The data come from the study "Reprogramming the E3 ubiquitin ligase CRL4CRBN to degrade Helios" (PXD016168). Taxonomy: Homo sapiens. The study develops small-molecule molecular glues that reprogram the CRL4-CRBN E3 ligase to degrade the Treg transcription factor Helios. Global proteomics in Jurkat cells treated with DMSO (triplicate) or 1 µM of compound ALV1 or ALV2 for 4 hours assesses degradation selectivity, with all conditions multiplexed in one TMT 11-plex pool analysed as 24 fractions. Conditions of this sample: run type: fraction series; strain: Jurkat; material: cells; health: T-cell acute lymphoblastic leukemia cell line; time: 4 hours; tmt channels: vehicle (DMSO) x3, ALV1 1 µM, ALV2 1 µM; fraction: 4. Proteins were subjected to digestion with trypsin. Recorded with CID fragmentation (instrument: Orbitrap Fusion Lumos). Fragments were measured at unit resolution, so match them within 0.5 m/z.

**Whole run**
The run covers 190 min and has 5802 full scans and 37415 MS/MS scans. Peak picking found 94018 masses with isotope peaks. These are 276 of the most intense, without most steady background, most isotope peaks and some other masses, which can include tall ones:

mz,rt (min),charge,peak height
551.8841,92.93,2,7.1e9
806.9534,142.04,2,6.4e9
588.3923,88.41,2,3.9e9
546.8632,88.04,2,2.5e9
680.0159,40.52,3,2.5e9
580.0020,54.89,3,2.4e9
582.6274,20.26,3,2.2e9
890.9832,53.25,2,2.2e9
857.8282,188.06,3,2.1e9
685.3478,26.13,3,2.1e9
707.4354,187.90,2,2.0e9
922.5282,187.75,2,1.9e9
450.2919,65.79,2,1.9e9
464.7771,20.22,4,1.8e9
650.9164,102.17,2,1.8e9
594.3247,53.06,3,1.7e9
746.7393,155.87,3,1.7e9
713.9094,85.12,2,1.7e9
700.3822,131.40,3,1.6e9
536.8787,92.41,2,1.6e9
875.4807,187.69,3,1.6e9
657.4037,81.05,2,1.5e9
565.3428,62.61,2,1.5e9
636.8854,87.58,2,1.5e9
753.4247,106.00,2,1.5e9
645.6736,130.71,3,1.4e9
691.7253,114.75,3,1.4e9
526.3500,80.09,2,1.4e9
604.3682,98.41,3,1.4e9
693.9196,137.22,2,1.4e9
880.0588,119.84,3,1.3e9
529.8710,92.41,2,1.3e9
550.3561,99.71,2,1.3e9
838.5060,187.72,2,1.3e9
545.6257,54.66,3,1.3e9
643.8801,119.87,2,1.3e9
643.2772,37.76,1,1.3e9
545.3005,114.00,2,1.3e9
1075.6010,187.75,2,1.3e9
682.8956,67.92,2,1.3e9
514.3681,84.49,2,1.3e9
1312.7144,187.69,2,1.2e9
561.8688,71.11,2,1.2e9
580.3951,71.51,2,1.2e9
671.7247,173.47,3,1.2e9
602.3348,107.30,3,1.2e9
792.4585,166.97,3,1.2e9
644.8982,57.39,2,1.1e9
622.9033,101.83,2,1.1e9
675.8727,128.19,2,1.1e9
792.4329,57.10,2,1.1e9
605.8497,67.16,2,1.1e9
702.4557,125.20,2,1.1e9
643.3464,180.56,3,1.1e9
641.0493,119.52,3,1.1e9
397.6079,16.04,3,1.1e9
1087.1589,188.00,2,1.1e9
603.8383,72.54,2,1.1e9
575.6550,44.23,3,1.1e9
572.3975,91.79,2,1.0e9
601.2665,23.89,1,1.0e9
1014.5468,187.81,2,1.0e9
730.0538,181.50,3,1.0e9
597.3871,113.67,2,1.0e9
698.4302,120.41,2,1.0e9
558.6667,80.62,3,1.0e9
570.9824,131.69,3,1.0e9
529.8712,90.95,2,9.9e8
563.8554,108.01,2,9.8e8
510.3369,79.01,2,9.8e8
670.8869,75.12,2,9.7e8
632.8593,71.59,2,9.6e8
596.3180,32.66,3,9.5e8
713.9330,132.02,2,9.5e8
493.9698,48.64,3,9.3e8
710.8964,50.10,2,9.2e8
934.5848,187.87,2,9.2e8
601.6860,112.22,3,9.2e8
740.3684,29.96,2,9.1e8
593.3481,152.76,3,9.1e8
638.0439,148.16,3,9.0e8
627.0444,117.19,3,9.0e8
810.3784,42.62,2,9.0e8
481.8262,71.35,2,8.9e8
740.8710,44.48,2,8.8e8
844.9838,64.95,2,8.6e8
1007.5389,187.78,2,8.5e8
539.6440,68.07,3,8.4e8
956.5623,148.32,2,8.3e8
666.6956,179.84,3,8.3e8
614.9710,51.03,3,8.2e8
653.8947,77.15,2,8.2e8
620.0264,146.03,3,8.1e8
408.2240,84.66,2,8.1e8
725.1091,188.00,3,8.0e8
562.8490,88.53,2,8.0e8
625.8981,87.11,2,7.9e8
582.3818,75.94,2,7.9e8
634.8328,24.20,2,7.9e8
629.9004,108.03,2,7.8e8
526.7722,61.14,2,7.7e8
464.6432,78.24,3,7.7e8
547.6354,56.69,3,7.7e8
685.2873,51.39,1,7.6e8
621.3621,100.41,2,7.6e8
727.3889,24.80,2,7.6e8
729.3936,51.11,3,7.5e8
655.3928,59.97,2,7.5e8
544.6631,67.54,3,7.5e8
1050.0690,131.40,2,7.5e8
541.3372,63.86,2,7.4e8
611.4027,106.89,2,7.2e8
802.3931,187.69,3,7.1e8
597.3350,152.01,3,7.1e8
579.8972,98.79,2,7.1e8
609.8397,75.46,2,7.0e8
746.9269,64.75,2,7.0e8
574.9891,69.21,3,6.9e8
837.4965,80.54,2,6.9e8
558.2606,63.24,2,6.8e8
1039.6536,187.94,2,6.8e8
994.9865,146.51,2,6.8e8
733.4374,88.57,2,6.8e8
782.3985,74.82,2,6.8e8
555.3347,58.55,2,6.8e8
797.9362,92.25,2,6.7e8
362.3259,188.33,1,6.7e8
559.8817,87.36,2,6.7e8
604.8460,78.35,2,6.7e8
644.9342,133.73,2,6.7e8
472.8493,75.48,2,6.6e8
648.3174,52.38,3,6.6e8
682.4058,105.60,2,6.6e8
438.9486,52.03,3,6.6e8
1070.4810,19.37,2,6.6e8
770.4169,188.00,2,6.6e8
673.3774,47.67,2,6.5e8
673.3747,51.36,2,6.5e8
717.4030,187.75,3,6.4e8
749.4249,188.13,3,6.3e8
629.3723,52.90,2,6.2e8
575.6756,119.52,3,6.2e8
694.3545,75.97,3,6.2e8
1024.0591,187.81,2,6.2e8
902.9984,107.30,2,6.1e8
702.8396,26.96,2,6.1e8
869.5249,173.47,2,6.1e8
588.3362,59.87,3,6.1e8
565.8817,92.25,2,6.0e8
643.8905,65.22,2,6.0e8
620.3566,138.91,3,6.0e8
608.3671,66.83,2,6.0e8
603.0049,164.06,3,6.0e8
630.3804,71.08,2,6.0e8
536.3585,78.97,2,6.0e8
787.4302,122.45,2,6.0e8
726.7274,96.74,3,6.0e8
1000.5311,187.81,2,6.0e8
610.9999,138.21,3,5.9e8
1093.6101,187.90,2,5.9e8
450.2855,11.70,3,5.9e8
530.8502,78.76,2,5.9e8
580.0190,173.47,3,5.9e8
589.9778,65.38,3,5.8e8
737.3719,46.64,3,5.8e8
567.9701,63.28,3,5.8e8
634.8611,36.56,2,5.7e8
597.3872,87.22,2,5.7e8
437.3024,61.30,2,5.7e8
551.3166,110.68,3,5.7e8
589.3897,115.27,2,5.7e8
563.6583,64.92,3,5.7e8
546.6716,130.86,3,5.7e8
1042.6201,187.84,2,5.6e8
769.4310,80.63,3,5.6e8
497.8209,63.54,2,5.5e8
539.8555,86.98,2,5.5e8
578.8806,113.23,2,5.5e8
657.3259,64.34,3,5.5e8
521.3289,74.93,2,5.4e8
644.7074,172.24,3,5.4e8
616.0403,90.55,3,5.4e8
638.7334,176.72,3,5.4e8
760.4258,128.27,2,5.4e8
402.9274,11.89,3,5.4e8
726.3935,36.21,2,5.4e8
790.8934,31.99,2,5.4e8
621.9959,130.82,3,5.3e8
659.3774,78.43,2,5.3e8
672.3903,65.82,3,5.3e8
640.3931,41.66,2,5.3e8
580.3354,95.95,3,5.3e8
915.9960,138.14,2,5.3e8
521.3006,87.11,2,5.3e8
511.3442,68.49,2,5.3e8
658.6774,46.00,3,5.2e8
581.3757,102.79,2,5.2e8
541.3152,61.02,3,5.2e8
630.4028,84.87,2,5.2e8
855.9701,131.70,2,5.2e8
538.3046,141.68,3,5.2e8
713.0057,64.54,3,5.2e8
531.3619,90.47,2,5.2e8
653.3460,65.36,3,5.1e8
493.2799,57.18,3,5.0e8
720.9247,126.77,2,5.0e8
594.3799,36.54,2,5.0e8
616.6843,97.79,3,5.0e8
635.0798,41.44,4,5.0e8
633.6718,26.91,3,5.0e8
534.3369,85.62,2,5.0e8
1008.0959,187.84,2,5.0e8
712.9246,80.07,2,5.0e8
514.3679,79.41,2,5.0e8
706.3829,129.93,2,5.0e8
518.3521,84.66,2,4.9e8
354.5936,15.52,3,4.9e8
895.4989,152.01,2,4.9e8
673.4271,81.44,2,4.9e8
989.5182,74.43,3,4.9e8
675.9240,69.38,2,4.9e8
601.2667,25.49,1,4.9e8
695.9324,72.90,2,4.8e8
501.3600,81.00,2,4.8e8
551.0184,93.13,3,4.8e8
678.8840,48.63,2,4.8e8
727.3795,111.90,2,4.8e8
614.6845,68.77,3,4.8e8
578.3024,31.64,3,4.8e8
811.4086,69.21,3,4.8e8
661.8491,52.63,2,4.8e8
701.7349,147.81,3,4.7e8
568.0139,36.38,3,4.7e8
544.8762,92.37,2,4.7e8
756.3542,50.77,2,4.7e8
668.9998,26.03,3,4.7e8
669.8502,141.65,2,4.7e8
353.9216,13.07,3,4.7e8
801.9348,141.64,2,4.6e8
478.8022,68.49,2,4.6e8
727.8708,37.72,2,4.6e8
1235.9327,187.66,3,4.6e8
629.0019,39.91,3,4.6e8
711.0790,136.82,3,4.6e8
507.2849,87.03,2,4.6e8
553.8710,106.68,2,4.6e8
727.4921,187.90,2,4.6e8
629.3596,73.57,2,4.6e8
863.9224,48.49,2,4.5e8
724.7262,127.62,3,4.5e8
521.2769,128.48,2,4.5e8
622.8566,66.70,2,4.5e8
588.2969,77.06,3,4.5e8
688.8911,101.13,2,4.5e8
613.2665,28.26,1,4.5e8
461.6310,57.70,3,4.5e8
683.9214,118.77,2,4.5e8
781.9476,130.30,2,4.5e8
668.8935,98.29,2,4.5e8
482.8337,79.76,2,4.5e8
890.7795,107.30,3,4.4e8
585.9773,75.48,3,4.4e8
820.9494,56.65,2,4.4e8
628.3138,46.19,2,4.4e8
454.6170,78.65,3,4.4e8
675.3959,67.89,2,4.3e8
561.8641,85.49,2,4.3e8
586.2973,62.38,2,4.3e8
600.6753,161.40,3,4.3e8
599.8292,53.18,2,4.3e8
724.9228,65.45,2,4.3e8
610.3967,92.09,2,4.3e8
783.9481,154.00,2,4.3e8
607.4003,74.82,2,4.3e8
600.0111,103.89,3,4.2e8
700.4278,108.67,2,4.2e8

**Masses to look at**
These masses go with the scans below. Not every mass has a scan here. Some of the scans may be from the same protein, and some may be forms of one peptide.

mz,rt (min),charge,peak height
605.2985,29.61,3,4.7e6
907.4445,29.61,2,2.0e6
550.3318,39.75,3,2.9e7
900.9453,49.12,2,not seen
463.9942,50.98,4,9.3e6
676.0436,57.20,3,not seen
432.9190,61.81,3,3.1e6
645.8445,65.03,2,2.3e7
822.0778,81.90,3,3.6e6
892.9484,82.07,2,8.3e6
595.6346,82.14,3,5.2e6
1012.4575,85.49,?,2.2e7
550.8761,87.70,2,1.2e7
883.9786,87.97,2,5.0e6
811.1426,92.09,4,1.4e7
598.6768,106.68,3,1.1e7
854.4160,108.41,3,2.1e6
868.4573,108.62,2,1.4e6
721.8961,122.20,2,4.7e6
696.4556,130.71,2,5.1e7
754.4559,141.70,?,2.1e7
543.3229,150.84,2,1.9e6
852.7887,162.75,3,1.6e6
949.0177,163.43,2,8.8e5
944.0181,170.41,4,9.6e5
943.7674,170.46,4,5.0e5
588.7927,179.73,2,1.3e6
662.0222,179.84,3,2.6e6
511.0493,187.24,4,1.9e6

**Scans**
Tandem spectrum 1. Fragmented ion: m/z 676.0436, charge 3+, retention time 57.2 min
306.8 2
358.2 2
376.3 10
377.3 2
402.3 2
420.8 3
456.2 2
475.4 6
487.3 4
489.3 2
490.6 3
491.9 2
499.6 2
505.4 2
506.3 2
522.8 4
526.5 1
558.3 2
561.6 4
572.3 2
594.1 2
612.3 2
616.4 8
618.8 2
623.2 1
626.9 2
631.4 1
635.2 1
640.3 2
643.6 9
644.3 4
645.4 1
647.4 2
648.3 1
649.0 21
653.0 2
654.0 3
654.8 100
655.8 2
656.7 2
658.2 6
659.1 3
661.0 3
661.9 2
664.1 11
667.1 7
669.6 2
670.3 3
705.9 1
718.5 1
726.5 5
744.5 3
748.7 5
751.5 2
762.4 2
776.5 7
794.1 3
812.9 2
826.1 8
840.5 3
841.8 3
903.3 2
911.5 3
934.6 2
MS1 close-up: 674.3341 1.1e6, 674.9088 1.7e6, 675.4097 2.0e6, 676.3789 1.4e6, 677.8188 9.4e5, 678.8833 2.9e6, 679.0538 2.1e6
Fragment matches: y1 376.3, y2 475.4, y3 612.3, y3^2 306.8, y4 669.6, y5 726.5, y6 840.5, y7 911.5, y8^2 491.9, b2 402.3, b4 616.4, b8^2 522.8, b14^2 776.5, b15^2 826.1, y11-17^2 649.0, y1 13C 377.3
Putative peptide: (tmt)-GDITPLM(ox)AAANGGHVK(tmt), 0.99

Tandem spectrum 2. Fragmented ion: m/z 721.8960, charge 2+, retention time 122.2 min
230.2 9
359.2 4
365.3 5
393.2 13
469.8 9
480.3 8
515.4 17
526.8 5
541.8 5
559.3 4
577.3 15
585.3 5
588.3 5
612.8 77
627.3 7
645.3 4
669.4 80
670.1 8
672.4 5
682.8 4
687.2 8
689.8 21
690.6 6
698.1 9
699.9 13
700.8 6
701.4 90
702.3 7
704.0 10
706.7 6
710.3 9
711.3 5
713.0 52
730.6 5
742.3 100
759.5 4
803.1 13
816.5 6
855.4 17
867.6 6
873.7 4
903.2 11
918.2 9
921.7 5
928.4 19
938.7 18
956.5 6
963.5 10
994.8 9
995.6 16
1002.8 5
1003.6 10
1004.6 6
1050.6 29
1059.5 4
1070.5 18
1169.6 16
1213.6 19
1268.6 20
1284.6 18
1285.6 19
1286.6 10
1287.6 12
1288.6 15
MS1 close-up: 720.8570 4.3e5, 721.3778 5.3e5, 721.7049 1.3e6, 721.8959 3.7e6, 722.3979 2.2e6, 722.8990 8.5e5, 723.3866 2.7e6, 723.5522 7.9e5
Fragment matches: y5 588.3, y6 701.4, y7 816.5, y8 963.5, y9 1050.6, b1 393.2, b2 480.3, b3 627.3, b4 742.3, b5 855.4, b6 956.5, b7 1070.5, b8 1169.6, b9 1268.6, a1 365.3, prec-18^2 713.0, y6 13C 702.3
Putative peptide: (tmt)-YSFDITNVVR, 0.99

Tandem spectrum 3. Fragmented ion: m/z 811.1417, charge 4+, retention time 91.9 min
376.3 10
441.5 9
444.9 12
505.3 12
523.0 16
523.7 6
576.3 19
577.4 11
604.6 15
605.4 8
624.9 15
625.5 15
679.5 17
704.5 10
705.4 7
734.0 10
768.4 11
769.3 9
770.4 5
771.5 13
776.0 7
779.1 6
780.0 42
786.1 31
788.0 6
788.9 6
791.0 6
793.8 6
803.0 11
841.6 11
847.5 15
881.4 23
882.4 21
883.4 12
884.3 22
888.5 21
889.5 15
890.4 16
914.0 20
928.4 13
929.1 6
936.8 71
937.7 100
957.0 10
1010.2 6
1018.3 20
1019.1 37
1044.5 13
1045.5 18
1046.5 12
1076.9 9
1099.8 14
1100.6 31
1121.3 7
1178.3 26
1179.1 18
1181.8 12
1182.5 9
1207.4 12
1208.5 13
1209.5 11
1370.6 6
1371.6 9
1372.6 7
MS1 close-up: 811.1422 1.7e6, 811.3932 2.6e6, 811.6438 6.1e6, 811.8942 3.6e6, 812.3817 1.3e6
Fragment matches: y1 376.3, y2 505.3, y3 576.3, y4 704.5, y6 888.5, y6^2 444.9, y14^2 936.8, y14^3 624.9, y15^2 1018.3, y16^2 1099.8, y17^3 788.0, b5 768.4, b6 881.4, b7 1044.5, b8 1207.4, b9 1370.6, y6 13C 889.5
Putative peptide: (tmt)-YSAGC(cam)IYYYPSFHYTHNPSQAEK(tmt), 0.99

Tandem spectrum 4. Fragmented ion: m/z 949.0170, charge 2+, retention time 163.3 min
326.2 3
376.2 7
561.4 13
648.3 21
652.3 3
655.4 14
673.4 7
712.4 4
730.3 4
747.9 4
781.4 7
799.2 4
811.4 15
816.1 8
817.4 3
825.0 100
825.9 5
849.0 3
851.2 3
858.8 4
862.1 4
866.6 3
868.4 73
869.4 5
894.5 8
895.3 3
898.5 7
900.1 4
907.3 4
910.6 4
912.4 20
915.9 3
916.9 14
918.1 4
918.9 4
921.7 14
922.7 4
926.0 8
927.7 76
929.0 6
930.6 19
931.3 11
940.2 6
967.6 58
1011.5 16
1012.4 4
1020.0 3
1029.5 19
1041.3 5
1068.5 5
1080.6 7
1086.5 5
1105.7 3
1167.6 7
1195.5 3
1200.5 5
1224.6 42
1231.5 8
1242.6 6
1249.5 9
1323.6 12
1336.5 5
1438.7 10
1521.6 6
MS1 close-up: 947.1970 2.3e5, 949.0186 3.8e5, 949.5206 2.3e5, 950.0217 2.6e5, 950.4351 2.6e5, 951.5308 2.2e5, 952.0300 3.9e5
Fragment matches: y1 376.2, y3 561.4, y4 648.3, y5 811.4, y6 868.4, y7 967.6, y8 1080.6, y9 1167.6, y10 1224.6, y11 1323.6, y12 1438.7, y14^2 825.0, y15^2 898.5, b6 673.4, b7 730.3, b8 817.4, b9 930.6, b10 1029.5, b11 1086.5, b12 1249.5, b13 1336.5, b15 1521.6, y14-18^2 816.1, b6-18 655.4, b7-18 712.4, b8-18 799.2, b9-18 912.4, b10-18 1011.5, b11-18 1068.5, b12-18 1231.5, y6 13C 869.4, b10-18 13C 1012.4
Putative peptide: TFPLDVGSIVGYSGQK(tmt), 0.99

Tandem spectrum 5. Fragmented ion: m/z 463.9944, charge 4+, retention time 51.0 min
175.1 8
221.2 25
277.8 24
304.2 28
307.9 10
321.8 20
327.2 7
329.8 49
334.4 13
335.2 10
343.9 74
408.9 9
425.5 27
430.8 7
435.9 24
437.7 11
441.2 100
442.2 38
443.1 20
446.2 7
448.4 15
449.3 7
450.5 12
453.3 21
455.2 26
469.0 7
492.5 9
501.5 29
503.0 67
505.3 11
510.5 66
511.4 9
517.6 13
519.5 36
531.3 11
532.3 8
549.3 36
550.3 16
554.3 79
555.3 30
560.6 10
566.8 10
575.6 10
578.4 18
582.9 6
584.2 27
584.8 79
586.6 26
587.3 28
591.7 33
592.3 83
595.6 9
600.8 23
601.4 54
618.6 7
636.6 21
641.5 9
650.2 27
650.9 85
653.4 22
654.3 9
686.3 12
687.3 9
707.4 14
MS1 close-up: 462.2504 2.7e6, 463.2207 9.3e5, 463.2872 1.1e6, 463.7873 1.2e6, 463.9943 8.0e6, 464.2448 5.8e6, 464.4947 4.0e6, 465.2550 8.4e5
Fragment matches: y1 175.1, y2 304.2, y3 441.2, y4 554.3, y5 653.4, y5^2 327.2, y6^2 408.9, y8^2 503.0, y9^2 584.2, b2 448.4, b3 549.3, b4 686.3, b4^2 343.9, b5^2 425.5, b6^2 469.0, b7^2 519.5, b8^2 600.8, b9^2 650.2, b3-18 531.3, y3 13C 442.2, b3 13C 550.3, y4 13C 555.3, y5 13C 654.3
Putative peptide: (tmt)-AFTHYSTYVLHER, 0.99

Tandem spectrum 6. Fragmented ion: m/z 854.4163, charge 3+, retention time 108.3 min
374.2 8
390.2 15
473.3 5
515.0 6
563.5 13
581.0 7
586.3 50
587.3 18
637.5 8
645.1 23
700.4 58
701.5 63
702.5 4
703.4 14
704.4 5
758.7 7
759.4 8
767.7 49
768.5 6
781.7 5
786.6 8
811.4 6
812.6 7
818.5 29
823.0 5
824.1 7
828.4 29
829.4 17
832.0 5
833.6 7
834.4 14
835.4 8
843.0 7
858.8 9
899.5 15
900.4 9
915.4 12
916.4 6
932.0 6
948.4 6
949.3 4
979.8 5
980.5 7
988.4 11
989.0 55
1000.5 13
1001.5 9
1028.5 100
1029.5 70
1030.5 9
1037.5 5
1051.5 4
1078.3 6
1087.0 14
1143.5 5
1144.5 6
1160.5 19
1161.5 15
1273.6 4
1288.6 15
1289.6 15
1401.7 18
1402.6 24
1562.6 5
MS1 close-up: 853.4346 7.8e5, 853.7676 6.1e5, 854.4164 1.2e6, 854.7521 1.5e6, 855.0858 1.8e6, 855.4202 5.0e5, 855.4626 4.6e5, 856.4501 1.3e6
Fragment matches: y3 390.2, y5 586.3, y6 700.4, y7 828.4, y8 899.5, y9 1000.5, y10 1160.5, y10^2 581.0, y11 1273.6, y11^2 637.5, y13^2 767.7, y14^2 824.1, b4 703.4, b6 915.4, b7 1028.5, b8^2 563.5, b9 1288.6, b10 1401.7, b10^2 701.5, b12^2 832.0, b15^2 988.4, b17^2 1087.0, y7-17 811.4, y10-17 1143.5, b12-18^2 823.0, y5 13C 587.3, b4 13C 704.4, y7 13C 829.4, y8 13C 900.4, b6 13C 916.4, y9 13C 1001.5, b7 13C 1029.5, y10 13C 1161.5, b9 13C 1289.6
Putative peptide: (tmt)-TPC(cam)DPDLPYIC(cam)TAQNPVSQR, 0.99

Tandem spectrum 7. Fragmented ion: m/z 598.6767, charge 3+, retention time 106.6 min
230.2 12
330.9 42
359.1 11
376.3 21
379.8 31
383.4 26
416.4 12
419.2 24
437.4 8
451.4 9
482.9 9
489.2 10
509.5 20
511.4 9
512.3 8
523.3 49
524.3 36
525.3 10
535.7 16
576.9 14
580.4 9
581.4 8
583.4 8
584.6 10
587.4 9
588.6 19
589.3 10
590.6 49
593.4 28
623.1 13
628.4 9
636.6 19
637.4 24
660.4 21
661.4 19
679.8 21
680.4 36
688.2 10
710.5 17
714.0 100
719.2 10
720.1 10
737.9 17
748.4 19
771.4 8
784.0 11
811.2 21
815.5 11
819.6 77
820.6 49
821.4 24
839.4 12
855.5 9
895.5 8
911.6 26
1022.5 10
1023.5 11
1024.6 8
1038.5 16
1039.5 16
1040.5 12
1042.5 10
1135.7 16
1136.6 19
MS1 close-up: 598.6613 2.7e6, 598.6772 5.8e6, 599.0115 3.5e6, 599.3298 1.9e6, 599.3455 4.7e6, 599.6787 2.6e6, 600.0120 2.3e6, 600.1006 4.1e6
Fragment matches: y1 376.3, y2 523.3, y3 660.4, y3^2 330.9, y6^2 451.4, y10^2 719.2, b2 489.2, b6^2 482.9, b7^2 511.4, b9^2 636.6, b4-17 748.4
Putative peptide: (tmt)-QMLYQAGLHFK(tmt), 0.98

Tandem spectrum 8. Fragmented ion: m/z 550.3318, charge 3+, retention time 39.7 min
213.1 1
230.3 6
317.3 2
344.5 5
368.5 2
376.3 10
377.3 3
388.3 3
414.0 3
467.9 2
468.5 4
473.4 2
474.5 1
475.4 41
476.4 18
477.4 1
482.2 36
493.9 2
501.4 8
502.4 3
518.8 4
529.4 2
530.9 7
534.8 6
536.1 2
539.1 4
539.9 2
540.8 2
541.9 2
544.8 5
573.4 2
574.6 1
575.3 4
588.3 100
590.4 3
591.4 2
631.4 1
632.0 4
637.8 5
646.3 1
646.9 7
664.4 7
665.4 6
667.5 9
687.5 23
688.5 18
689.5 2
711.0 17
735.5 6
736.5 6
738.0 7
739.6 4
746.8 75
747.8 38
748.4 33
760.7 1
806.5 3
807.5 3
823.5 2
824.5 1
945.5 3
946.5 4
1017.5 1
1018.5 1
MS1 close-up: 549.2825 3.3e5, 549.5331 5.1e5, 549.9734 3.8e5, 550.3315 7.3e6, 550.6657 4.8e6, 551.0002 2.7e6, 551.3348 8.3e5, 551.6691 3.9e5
Fragment matches: y1 376.3, y2 475.4, y3 590.4, y4 687.5, b1 317.3, b2 388.3, b3 501.4, b4 664.4, b5 735.5, b6 806.5, b7^2 482.2, b9^2 588.3, y1 13C 377.3, y2 13C 476.4, b3 13C 502.4
Putative peptide: (tmt)-SAIYAARPDVK(tmt), 0.99

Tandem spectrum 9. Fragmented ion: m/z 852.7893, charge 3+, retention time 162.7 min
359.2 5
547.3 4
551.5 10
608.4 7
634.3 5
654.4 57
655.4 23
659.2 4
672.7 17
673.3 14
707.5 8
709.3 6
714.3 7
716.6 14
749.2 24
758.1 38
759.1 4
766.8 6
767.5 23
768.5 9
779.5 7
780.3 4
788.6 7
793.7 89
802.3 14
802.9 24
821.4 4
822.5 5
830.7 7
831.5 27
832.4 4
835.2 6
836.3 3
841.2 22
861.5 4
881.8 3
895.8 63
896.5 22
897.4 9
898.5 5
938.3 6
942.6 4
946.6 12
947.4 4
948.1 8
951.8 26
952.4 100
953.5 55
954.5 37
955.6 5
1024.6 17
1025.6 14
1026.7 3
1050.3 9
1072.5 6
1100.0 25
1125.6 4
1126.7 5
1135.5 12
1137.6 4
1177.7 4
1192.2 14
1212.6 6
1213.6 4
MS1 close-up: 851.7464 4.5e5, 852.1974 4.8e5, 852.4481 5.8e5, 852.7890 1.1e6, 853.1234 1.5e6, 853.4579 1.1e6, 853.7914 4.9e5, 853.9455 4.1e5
Fragment matches: y3 359.2, y6 654.4, y7 767.5, y8 896.5, y10 1024.6, y11 1125.6, y12 1212.6, b9^2 608.4, b10^2 672.7, b11^2 716.6, b12^2 766.8, b13^2 802.3, b15^2 895.8, b16^2 952.4, b18^2 1050.3, b19^2 1100.0, b20^2 1135.5, y6 13C 655.4, y7 13C 768.5, y8 13C 897.4, y10 13C 1025.6, y12 13C 1213.6
Putative peptide: (tmt)-SHELSDFGLESTAGEIPVVAIR, 0.99

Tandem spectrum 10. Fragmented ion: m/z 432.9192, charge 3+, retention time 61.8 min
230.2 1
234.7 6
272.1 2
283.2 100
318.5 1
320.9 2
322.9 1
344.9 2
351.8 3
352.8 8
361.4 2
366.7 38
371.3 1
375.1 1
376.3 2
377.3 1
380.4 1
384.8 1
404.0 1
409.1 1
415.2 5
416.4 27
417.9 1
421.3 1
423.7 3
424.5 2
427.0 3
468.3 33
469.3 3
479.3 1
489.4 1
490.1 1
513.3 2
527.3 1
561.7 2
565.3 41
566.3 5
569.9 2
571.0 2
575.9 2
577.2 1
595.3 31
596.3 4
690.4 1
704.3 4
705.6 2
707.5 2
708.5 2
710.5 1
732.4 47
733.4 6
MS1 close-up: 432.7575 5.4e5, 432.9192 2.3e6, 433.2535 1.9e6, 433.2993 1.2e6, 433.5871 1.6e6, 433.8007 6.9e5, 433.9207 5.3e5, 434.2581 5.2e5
Fragment matches: y4 468.3, y4^2 234.7, y5 565.3, y5^2 283.2, y6^2 351.8, b3 595.3, b4 732.4, b4^2 366.7, b5^2 415.2, b7^2 513.3, prec-18^3 427.0, y4 13C 469.3, y5 13C 566.3, b3 13C 596.3, b4 13C 733.4
Putative peptide: (tmt)-FFAHPPVPR, 0.99

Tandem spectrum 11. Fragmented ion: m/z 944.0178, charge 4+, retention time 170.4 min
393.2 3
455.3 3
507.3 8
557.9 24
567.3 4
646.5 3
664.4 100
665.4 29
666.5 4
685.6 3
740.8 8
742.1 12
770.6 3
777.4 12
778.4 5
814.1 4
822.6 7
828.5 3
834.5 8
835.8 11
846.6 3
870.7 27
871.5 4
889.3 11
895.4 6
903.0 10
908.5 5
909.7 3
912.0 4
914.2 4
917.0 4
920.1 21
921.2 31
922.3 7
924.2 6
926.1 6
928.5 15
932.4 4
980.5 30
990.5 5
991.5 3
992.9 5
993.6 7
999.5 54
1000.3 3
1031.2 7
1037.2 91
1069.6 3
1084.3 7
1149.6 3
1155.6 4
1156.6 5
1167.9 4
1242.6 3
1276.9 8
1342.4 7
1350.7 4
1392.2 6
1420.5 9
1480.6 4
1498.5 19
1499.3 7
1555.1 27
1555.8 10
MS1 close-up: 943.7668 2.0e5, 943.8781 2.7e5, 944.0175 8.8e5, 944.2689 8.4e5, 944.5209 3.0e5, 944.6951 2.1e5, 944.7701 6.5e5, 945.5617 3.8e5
Fragment matches: y5 567.3, y6 664.4, y7 777.4, y8 834.5, y10 990.5, b7^2 507.3, b8^2 557.9, b12^2 742.1, b13^2 770.6, b14^2 814.1, b15^2 870.7, b16^2 921.2, b20^2 1084.3, b26^2 1342.4, b28^2 1420.5, b30^2 1498.5, b31^2 1555.1, y6 13C 665.4, y7 13C 778.4, y10 13C 991.5
Putative peptide: (tmt)-RLEDQAATPTGLGSLTPSAAGSTASLVGVGLPPPTPR via the M+1 peak, 0.99

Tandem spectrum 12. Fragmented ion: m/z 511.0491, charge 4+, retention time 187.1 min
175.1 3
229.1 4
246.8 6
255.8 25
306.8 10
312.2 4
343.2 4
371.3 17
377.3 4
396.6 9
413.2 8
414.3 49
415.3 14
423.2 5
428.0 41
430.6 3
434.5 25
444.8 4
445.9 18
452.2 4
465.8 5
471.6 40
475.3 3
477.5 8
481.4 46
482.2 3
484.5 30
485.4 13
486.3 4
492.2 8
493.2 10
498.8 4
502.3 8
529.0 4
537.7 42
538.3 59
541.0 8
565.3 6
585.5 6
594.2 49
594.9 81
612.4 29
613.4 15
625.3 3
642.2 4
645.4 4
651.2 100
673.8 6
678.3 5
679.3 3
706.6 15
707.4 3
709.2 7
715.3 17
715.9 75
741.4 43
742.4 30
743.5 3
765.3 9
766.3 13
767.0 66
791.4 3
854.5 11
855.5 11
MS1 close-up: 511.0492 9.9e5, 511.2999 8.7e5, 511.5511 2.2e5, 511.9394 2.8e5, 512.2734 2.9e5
Fragment matches: y1 175.1, y2 312.2, y3 413.2, y4^2 255.8, y5 625.3, y8^2 445.9, y9^2 481.4, y10^2 537.7, y11^2 594.2, y11^3 396.6, y12^2 651.2, y12^3 434.5, y13^2 715.3, y13^3 477.5, y14^2 765.3, b1 343.2, b2 414.3, b4 612.4, b4^2 306.8, b5 741.4, b5^2 371.3, b6 854.5, b7^2 484.5, b8^2 541.0, b13^2 766.3, y4-18 492.2, y4-17 493.2, y6-18 678.3, b2 13C 415.3, b4 13C 613.4
Putative peptide: (tmt)-LAVVELLLAHGADPTHR, 0.99

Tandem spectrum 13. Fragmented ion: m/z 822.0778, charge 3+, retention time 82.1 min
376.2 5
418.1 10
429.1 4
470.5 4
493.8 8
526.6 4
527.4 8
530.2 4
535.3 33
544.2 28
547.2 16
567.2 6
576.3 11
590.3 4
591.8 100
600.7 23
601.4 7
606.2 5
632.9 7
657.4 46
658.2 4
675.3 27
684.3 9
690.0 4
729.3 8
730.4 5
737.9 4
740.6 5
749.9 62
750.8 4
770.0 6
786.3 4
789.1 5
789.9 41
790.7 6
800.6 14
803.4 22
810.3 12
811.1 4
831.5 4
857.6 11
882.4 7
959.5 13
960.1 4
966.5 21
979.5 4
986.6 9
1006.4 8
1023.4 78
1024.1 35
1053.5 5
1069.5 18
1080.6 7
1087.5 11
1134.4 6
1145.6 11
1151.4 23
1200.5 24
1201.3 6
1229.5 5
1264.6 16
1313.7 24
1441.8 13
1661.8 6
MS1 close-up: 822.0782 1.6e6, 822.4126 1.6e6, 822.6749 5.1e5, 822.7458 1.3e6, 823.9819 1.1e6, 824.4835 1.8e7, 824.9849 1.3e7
Fragment matches: y3 418.1, y4 547.2, y5 675.3, y6 803.4, y7 966.5, y8 1023.4, y9 1151.4, y9^2 576.3, y10 1264.6, y10^2 632.9, y17^2 1053.5, b4 729.3, b5 857.6, b6 986.6, b6^2 493.8, b7 1087.5, b7^2 544.2, b8 1200.5, b9 1313.7, b9^2 657.4, b10 1441.8, b11^2 749.9, b12 1661.8, b12^2 831.5, b14^2 959.5, b17^2 1145.6, y4-17 530.2, y6-17 786.3, y8-17 1006.4, y9-17 1134.4, y9-18^2 567.2, b7-18 1069.5, b8 13C 1201.3
Putative peptide: (tmt)-EIQEQETLLQGYQQENER, 0.99

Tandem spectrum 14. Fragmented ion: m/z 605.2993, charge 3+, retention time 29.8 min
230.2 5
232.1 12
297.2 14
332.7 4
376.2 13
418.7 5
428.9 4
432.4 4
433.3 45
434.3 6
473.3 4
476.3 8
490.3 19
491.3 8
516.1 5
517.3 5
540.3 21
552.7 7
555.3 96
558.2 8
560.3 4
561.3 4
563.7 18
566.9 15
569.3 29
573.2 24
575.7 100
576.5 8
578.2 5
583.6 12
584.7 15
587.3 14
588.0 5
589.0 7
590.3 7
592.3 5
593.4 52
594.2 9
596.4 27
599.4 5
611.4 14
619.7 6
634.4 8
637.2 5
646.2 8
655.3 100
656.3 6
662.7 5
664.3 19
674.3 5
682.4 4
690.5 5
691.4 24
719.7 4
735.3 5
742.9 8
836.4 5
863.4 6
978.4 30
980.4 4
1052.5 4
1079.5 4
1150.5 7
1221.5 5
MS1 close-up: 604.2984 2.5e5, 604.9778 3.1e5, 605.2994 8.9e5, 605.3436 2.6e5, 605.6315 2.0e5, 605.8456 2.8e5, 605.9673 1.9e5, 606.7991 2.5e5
Fragment matches: y1 376.2, y2 433.3, y4 664.3, y4^2 332.7, y5 735.3, y6 863.4, y6^2 432.4, y7 978.4, b5 836.4, b6^2 476.3, b7 1079.5, b7^2 540.3, b8 1150.5, b8^2 575.7, b10^2 691.4, y4-18 646.2, b8-18^2 566.9, b10-18^2 682.4, y3^2 or b3^2 297.2, y3 or b3 593.4, y9^2 or b9^2 611.4, y2 13C 434.3
Putative peptide: (tmt)-SEFNEDQAAC(cam)GK(tmt), 0.99

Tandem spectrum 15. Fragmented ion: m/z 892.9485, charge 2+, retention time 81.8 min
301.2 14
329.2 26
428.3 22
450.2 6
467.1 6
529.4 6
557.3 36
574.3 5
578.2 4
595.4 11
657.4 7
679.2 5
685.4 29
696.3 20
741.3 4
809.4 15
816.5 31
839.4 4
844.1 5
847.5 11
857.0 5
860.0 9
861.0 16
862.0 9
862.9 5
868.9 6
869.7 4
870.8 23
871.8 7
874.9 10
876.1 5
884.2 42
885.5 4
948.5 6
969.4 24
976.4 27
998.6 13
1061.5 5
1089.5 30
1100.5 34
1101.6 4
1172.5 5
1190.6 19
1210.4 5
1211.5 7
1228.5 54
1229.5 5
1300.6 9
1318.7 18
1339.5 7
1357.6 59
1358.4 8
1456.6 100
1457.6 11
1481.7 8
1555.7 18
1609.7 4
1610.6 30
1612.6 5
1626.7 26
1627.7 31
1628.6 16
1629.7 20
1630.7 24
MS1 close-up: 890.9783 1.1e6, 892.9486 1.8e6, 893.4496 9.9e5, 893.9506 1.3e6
Fragment matches: y3 467.1, y4 595.4, y5 696.3, y6 809.4, y7 969.4, y8 1100.5, y9 1228.5, y10 1357.6, y11 1456.6, b1 329.2, b2 428.3, b3 557.3, b4 685.4, b5 816.5, b6 976.4, b7 1089.5, b8 1190.6, b9 1318.7, b10 1481.7, b11 1610.6, y3-17 450.2, y4-17 578.2, y9-18 1210.4, y9-17 1211.5, y10-18 1339.5, b8-18 1172.5, b9-18 1300.6, a1 301.2, a3 529.4, a4 657.4, a6 948.5, a7 1061.5, prec-18^2 884.2, y8 13C 1101.6, y9 13C 1229.5, y10 13C 1358.4, y11 13C 1457.6
Putative peptide: (tmt)-VVEQMC(cam)ITQYER, 0.99

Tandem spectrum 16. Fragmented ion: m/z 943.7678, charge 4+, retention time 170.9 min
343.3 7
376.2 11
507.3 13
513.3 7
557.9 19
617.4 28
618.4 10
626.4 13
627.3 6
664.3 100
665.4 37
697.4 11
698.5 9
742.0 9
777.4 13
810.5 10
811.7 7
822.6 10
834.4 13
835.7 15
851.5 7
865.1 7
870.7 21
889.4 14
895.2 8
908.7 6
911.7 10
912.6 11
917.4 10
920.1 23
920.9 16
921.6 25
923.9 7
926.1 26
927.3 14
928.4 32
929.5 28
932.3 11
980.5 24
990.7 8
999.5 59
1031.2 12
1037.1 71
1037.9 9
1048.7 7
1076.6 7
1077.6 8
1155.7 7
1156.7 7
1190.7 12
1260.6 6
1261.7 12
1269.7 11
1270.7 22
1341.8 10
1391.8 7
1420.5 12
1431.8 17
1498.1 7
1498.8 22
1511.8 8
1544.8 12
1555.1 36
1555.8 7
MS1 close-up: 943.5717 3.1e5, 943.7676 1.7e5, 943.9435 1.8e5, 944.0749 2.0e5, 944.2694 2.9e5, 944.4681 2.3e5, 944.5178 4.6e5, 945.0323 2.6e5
Fragment matches: y6 664.3, y7 777.4, y8 834.4, y10 990.7, b7^2 507.3, b8^2 557.9, b12^2 742.0, b15^2 870.7, b19^2 1048.7, b27^2 1391.8, b28^2 1420.5, b30^2 1498.1, b31^2 1555.1, a13 1511.8, y6 13C 665.4
Putative peptide: (tmt)-RLEDQAATPTGLGSLTPSAAGSTASLVGVGLPPPTPR, 0.90

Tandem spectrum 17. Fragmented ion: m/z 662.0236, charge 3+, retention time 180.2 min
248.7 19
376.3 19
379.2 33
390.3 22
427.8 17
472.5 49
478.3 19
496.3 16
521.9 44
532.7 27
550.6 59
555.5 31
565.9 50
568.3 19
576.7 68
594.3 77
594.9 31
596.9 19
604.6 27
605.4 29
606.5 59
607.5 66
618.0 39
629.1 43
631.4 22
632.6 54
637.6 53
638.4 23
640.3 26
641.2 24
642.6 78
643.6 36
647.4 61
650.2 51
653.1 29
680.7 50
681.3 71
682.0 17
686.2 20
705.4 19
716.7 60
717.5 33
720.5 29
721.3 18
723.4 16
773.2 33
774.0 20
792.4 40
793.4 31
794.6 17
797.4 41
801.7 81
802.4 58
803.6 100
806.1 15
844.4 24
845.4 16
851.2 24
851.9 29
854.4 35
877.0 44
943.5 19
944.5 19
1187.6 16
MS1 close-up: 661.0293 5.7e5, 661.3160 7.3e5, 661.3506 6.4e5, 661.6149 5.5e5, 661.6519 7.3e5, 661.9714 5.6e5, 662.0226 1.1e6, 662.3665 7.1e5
Fragment matches: none
Putative peptide: no reliable match

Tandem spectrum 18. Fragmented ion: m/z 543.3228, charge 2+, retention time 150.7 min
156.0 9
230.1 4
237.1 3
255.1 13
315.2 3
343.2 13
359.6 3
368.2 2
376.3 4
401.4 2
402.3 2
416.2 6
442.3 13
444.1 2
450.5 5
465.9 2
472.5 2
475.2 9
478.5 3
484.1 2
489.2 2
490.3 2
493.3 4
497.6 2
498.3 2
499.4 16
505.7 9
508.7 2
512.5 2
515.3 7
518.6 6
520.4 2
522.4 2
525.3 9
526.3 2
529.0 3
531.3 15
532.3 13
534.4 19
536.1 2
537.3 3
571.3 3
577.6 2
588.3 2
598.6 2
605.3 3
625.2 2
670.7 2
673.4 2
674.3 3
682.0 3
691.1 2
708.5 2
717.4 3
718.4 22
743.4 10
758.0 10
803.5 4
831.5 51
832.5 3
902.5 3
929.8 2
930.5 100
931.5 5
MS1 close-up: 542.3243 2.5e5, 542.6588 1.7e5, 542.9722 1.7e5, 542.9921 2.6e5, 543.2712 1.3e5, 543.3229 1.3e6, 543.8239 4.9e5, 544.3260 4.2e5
Fragment matches: y1 156.0, y2 255.1, y3 368.2, y4 515.3, y6 743.4, b1 343.2, b3 571.3, b4 718.4, b5 831.5, b6 930.5, y2-18 237.1, a1 315.2, a5 803.5, prec-18^2 534.4, b5 13C 832.5, b6 13C 931.5
Putative peptide: (tmt)-IPMFIVH, 0.98

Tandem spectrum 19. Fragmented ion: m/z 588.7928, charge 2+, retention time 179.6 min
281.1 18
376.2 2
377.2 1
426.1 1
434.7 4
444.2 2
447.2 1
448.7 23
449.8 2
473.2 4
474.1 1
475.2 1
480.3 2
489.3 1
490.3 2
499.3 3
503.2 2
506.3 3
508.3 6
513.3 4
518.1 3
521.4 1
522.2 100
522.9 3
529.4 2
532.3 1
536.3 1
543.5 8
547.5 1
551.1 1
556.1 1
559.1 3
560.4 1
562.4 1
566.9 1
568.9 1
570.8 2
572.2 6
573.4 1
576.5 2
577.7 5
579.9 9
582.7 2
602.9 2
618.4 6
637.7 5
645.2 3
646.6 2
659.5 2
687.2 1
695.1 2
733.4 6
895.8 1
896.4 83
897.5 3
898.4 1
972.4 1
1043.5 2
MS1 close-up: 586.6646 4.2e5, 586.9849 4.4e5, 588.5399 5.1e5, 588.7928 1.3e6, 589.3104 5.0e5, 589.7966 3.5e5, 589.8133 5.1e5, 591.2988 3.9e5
Fragment matches: y2 281.1, y4 559.1, b3 618.4, b4 733.4, b5 896.4, b2-17 473.2, prec-18^2 579.9, b2-17 13C 474.1, b5 13C 897.5
Putative peptide: (tmt)-FLQDYFD, 0.99

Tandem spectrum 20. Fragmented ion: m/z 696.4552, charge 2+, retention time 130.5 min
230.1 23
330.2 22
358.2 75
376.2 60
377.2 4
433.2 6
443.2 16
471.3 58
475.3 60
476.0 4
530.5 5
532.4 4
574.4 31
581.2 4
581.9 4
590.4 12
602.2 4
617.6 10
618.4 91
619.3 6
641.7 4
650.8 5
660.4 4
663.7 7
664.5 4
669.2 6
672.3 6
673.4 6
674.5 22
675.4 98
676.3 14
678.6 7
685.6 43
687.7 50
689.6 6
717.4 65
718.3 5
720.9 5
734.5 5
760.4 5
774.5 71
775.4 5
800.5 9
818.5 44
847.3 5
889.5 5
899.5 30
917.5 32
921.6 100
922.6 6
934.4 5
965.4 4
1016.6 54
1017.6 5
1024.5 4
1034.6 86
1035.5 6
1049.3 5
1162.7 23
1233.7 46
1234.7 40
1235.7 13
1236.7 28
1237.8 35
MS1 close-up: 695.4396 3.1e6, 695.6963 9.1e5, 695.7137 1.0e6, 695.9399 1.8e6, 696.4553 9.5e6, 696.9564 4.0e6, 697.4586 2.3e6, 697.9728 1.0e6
Fragment matches: y1 376.2, y2 475.3, y3 574.4, y4 675.4, y5 774.5, y6 921.6, y7 1034.6, b1 358.2, b2 471.3, b3 618.4, b4 717.4, b5 818.5, b6 917.5, b7 1016.6, b5-18 800.5, b6-18 899.5, a1 330.2, a2 443.2, a3 590.4, a6 889.5, prec-18^2 687.7, y1 13C 377.2, b3 13C 619.3, y4 13C 676.3, b4 13C 718.3, y5 13C 775.4, y6 13C 922.6, y7 13C 1035.5
Putative peptide: (tmt)-QLFVTVVK(tmt), 0.99

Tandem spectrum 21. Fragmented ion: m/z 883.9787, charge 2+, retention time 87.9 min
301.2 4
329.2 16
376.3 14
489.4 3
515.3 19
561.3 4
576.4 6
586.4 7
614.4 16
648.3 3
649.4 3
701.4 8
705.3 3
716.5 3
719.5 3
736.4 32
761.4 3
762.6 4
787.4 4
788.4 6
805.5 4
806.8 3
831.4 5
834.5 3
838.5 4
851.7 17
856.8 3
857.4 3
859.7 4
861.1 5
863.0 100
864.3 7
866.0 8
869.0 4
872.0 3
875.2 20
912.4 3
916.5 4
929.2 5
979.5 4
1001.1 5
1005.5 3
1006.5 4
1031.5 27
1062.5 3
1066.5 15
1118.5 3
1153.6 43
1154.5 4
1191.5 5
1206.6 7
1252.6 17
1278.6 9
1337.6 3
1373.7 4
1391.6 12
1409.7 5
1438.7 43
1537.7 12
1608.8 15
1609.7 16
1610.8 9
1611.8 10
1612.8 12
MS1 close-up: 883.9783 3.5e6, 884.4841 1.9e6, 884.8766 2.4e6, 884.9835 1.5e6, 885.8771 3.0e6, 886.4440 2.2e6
Fragment matches: y1 376.3, y2 489.4, y3 576.4, y4 736.4, y6 979.5, y7 1066.5, y8 1153.6, y9 1252.6, y10 1438.7, b1 329.2, b2 515.3, b3 614.4, b4 701.4, b5 788.4, b6 916.5, b7 1031.5, b8 1191.5, b9 1278.6, b10 1391.6, b10-18 1373.7, a1 301.2, a3 586.4, prec-18^2 875.2, y8 13C 1154.5
Putative peptide: (tmt)-VWVSSQDC(cam)SLK(tmt), 0.99

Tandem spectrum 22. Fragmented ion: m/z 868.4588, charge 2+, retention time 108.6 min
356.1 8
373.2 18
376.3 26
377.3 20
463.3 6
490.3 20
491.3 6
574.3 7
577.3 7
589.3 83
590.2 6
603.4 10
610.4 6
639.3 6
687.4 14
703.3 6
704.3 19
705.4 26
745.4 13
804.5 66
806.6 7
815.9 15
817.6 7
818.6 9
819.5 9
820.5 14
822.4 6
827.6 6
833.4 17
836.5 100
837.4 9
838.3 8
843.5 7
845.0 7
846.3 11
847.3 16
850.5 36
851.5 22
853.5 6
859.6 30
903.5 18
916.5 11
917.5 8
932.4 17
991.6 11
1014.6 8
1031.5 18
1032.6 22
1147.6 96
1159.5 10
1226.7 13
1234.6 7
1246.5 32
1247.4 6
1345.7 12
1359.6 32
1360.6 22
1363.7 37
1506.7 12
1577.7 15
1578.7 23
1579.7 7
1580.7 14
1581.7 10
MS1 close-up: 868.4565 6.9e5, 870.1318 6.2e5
Fragment matches: y3 373.2, y5 589.3, y6 704.3, y7 833.4, y8 932.4, y9 1031.5, y10 1159.5, y11 1246.5, y12 1359.6, b1 377.3, b2 490.3, b3 577.3, b4 705.4, b5 804.5, b6 903.5, b7 1032.6, b8 1147.6, b9 1234.6, b10 1363.7, y3-17 356.1, b4-18 687.4, b7-18 1014.6, b10-18 1345.7, prec-18^2 859.6, b2 13C 491.3, y5 13C 590.2, y11 13C 1247.4, y12 13C 1360.6
Putative peptide: (tmt)-FLSQVVEDSEPTR, 0.99

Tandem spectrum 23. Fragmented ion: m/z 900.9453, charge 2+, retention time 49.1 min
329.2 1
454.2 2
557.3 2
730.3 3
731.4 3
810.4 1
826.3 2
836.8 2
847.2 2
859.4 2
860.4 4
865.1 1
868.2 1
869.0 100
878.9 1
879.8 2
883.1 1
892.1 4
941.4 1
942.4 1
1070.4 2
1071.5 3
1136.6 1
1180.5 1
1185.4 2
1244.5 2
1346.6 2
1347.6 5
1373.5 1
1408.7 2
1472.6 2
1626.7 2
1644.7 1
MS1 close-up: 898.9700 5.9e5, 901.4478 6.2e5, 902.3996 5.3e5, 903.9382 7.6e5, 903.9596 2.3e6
Against scan 15, the neutral mass is about 15.99 Da heavier. Recurring here: that scan's b1 and b3. Shifted by that mass: that scan's b11 to 1626.7, y11 to 1472.6.
Fragment matches: y11 1472.6, b1 329.2, b3 557.3, b11 1626.7, prec-18^2 892.1
Putative peptide: (tmt)-VVEQM(ox)C(cam)ITQYER, 0.90

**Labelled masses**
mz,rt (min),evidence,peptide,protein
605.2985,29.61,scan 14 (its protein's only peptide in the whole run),(tmt)-SEFNEDQAAC(cam)GK(tmt),PPM1M (rests on one peptide)
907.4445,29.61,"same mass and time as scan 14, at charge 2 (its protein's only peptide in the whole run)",(tmt)-SEFNEDQAAC(cam)GK(tmt),PPM1M (rests on one peptide)
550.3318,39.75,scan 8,(tmt)-SAIYAARPDVK(tmt),ADD1
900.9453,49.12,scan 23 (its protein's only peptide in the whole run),(tmt)-VVEQM(ox)C(cam)ITQYER,PRNP (rests on one peptide)
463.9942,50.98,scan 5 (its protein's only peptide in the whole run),(tmt)-AFTHYSTYVLHER,ZNF460 (rests on one peptide)
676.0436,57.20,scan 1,(tmt)-GDITPLM(ox)AAANGGHVK(tmt),ANKRD17
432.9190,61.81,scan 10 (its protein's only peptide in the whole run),(tmt)-FFAHPPVPR,ZNF747 (rests on one peptide)
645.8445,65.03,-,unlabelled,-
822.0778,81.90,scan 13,(tmt)-EIQEQETLLQGYQQENER,CEP162
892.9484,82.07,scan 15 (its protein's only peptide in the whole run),(tmt)-VVEQMC(cam)ITQYER,PRNP (rests on one peptide)
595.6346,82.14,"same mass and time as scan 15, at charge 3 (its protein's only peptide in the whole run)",(tmt)-VVEQMC(cam)ITQYER,PRNP (rests on one peptide)
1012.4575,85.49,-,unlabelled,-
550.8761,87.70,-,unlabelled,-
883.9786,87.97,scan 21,(tmt)-VWVSSQDC(cam)SLK(tmt),LY9
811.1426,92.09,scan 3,(tmt)-YSAGC(cam)IYYYPSFHYTHNPSQAEK(tmt),SEC24B
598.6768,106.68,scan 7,(tmt)-QMLYQAGLHFK(tmt),MANBA
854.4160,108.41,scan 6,(tmt)-TPC(cam)DPDLPYIC(cam)TAQNPVSQR,LY9
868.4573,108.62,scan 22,(tmt)-FLSQVVEDSEPTR,CEP162
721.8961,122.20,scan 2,(tmt)-YSFDITNVVR,MANBA
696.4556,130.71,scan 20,(tmt)-QLFVTVVK(tmt),ANKRD17
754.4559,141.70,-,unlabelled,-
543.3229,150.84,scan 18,(tmt)-IPMFIVH,PREP
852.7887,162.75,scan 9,(tmt)-SHELSDFGLESTAGEIPVVAIR,PDIA3
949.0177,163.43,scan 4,TFPLDVGSIVGYSGQK(tmt),PREP
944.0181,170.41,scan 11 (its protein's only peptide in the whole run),(tmt)-RLEDQAATPTGLGSLTPSAAGSTASLVGVGLPPPTPR via the M+1 peak,KANK2 (rests on one peptide)
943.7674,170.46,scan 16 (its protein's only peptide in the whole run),(tmt)-RLEDQAATPTGLGSLTPSAAGSTASLVGVGLPPPTPR,KANK2 (rests on one peptide)
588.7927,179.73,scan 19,(tmt)-FLQDYFD,PDIA3
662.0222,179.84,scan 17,unlabelled,-
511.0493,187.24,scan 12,(tmt)-LAVVELLLAHGADPTHR,ANKRD17 (or a close relative)

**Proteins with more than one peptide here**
- Scans 1, 12 and 20: 3 peptides of Ankyrin repeat domain-containing protein 17 (ANKRD17, O75179). These scans cover residues 300-315, 677-693 and 1997-2004 of its 2603 residues. 1 of the peptides could also come from a close relative.
- Scans 2 and 7: 2 peptides of Beta-mannosidase (MANBA, O00462). These scans cover residues 126-135 and 594-604 of its 879 residues.
- Scans 4 and 18: 2 peptides of Prolyl endopeptidase (PREP, P48147). These scans cover residues 374-389 and 450-456 of its 710 residues.
- Scans 6 and 21: 2 peptides of T-lymphocyte surface antigen Ly-9 (LY9, Q9HBG7). These scans cover residues 212-231 and 313-323 of its 655 residues.
- Scans 9 and 19: 2 peptides of Protein disulfide-isomerase A3 (PDIA3, P30101). These scans cover residues 308-329 and 352-358 of its 505 residues.
- Scans 13 and 22: 2 peptides of Centrosomal protein of 162 kDa (CEP162, Q5TB80). These scans cover residues 709-726 and 768-780 of its 1403 residues.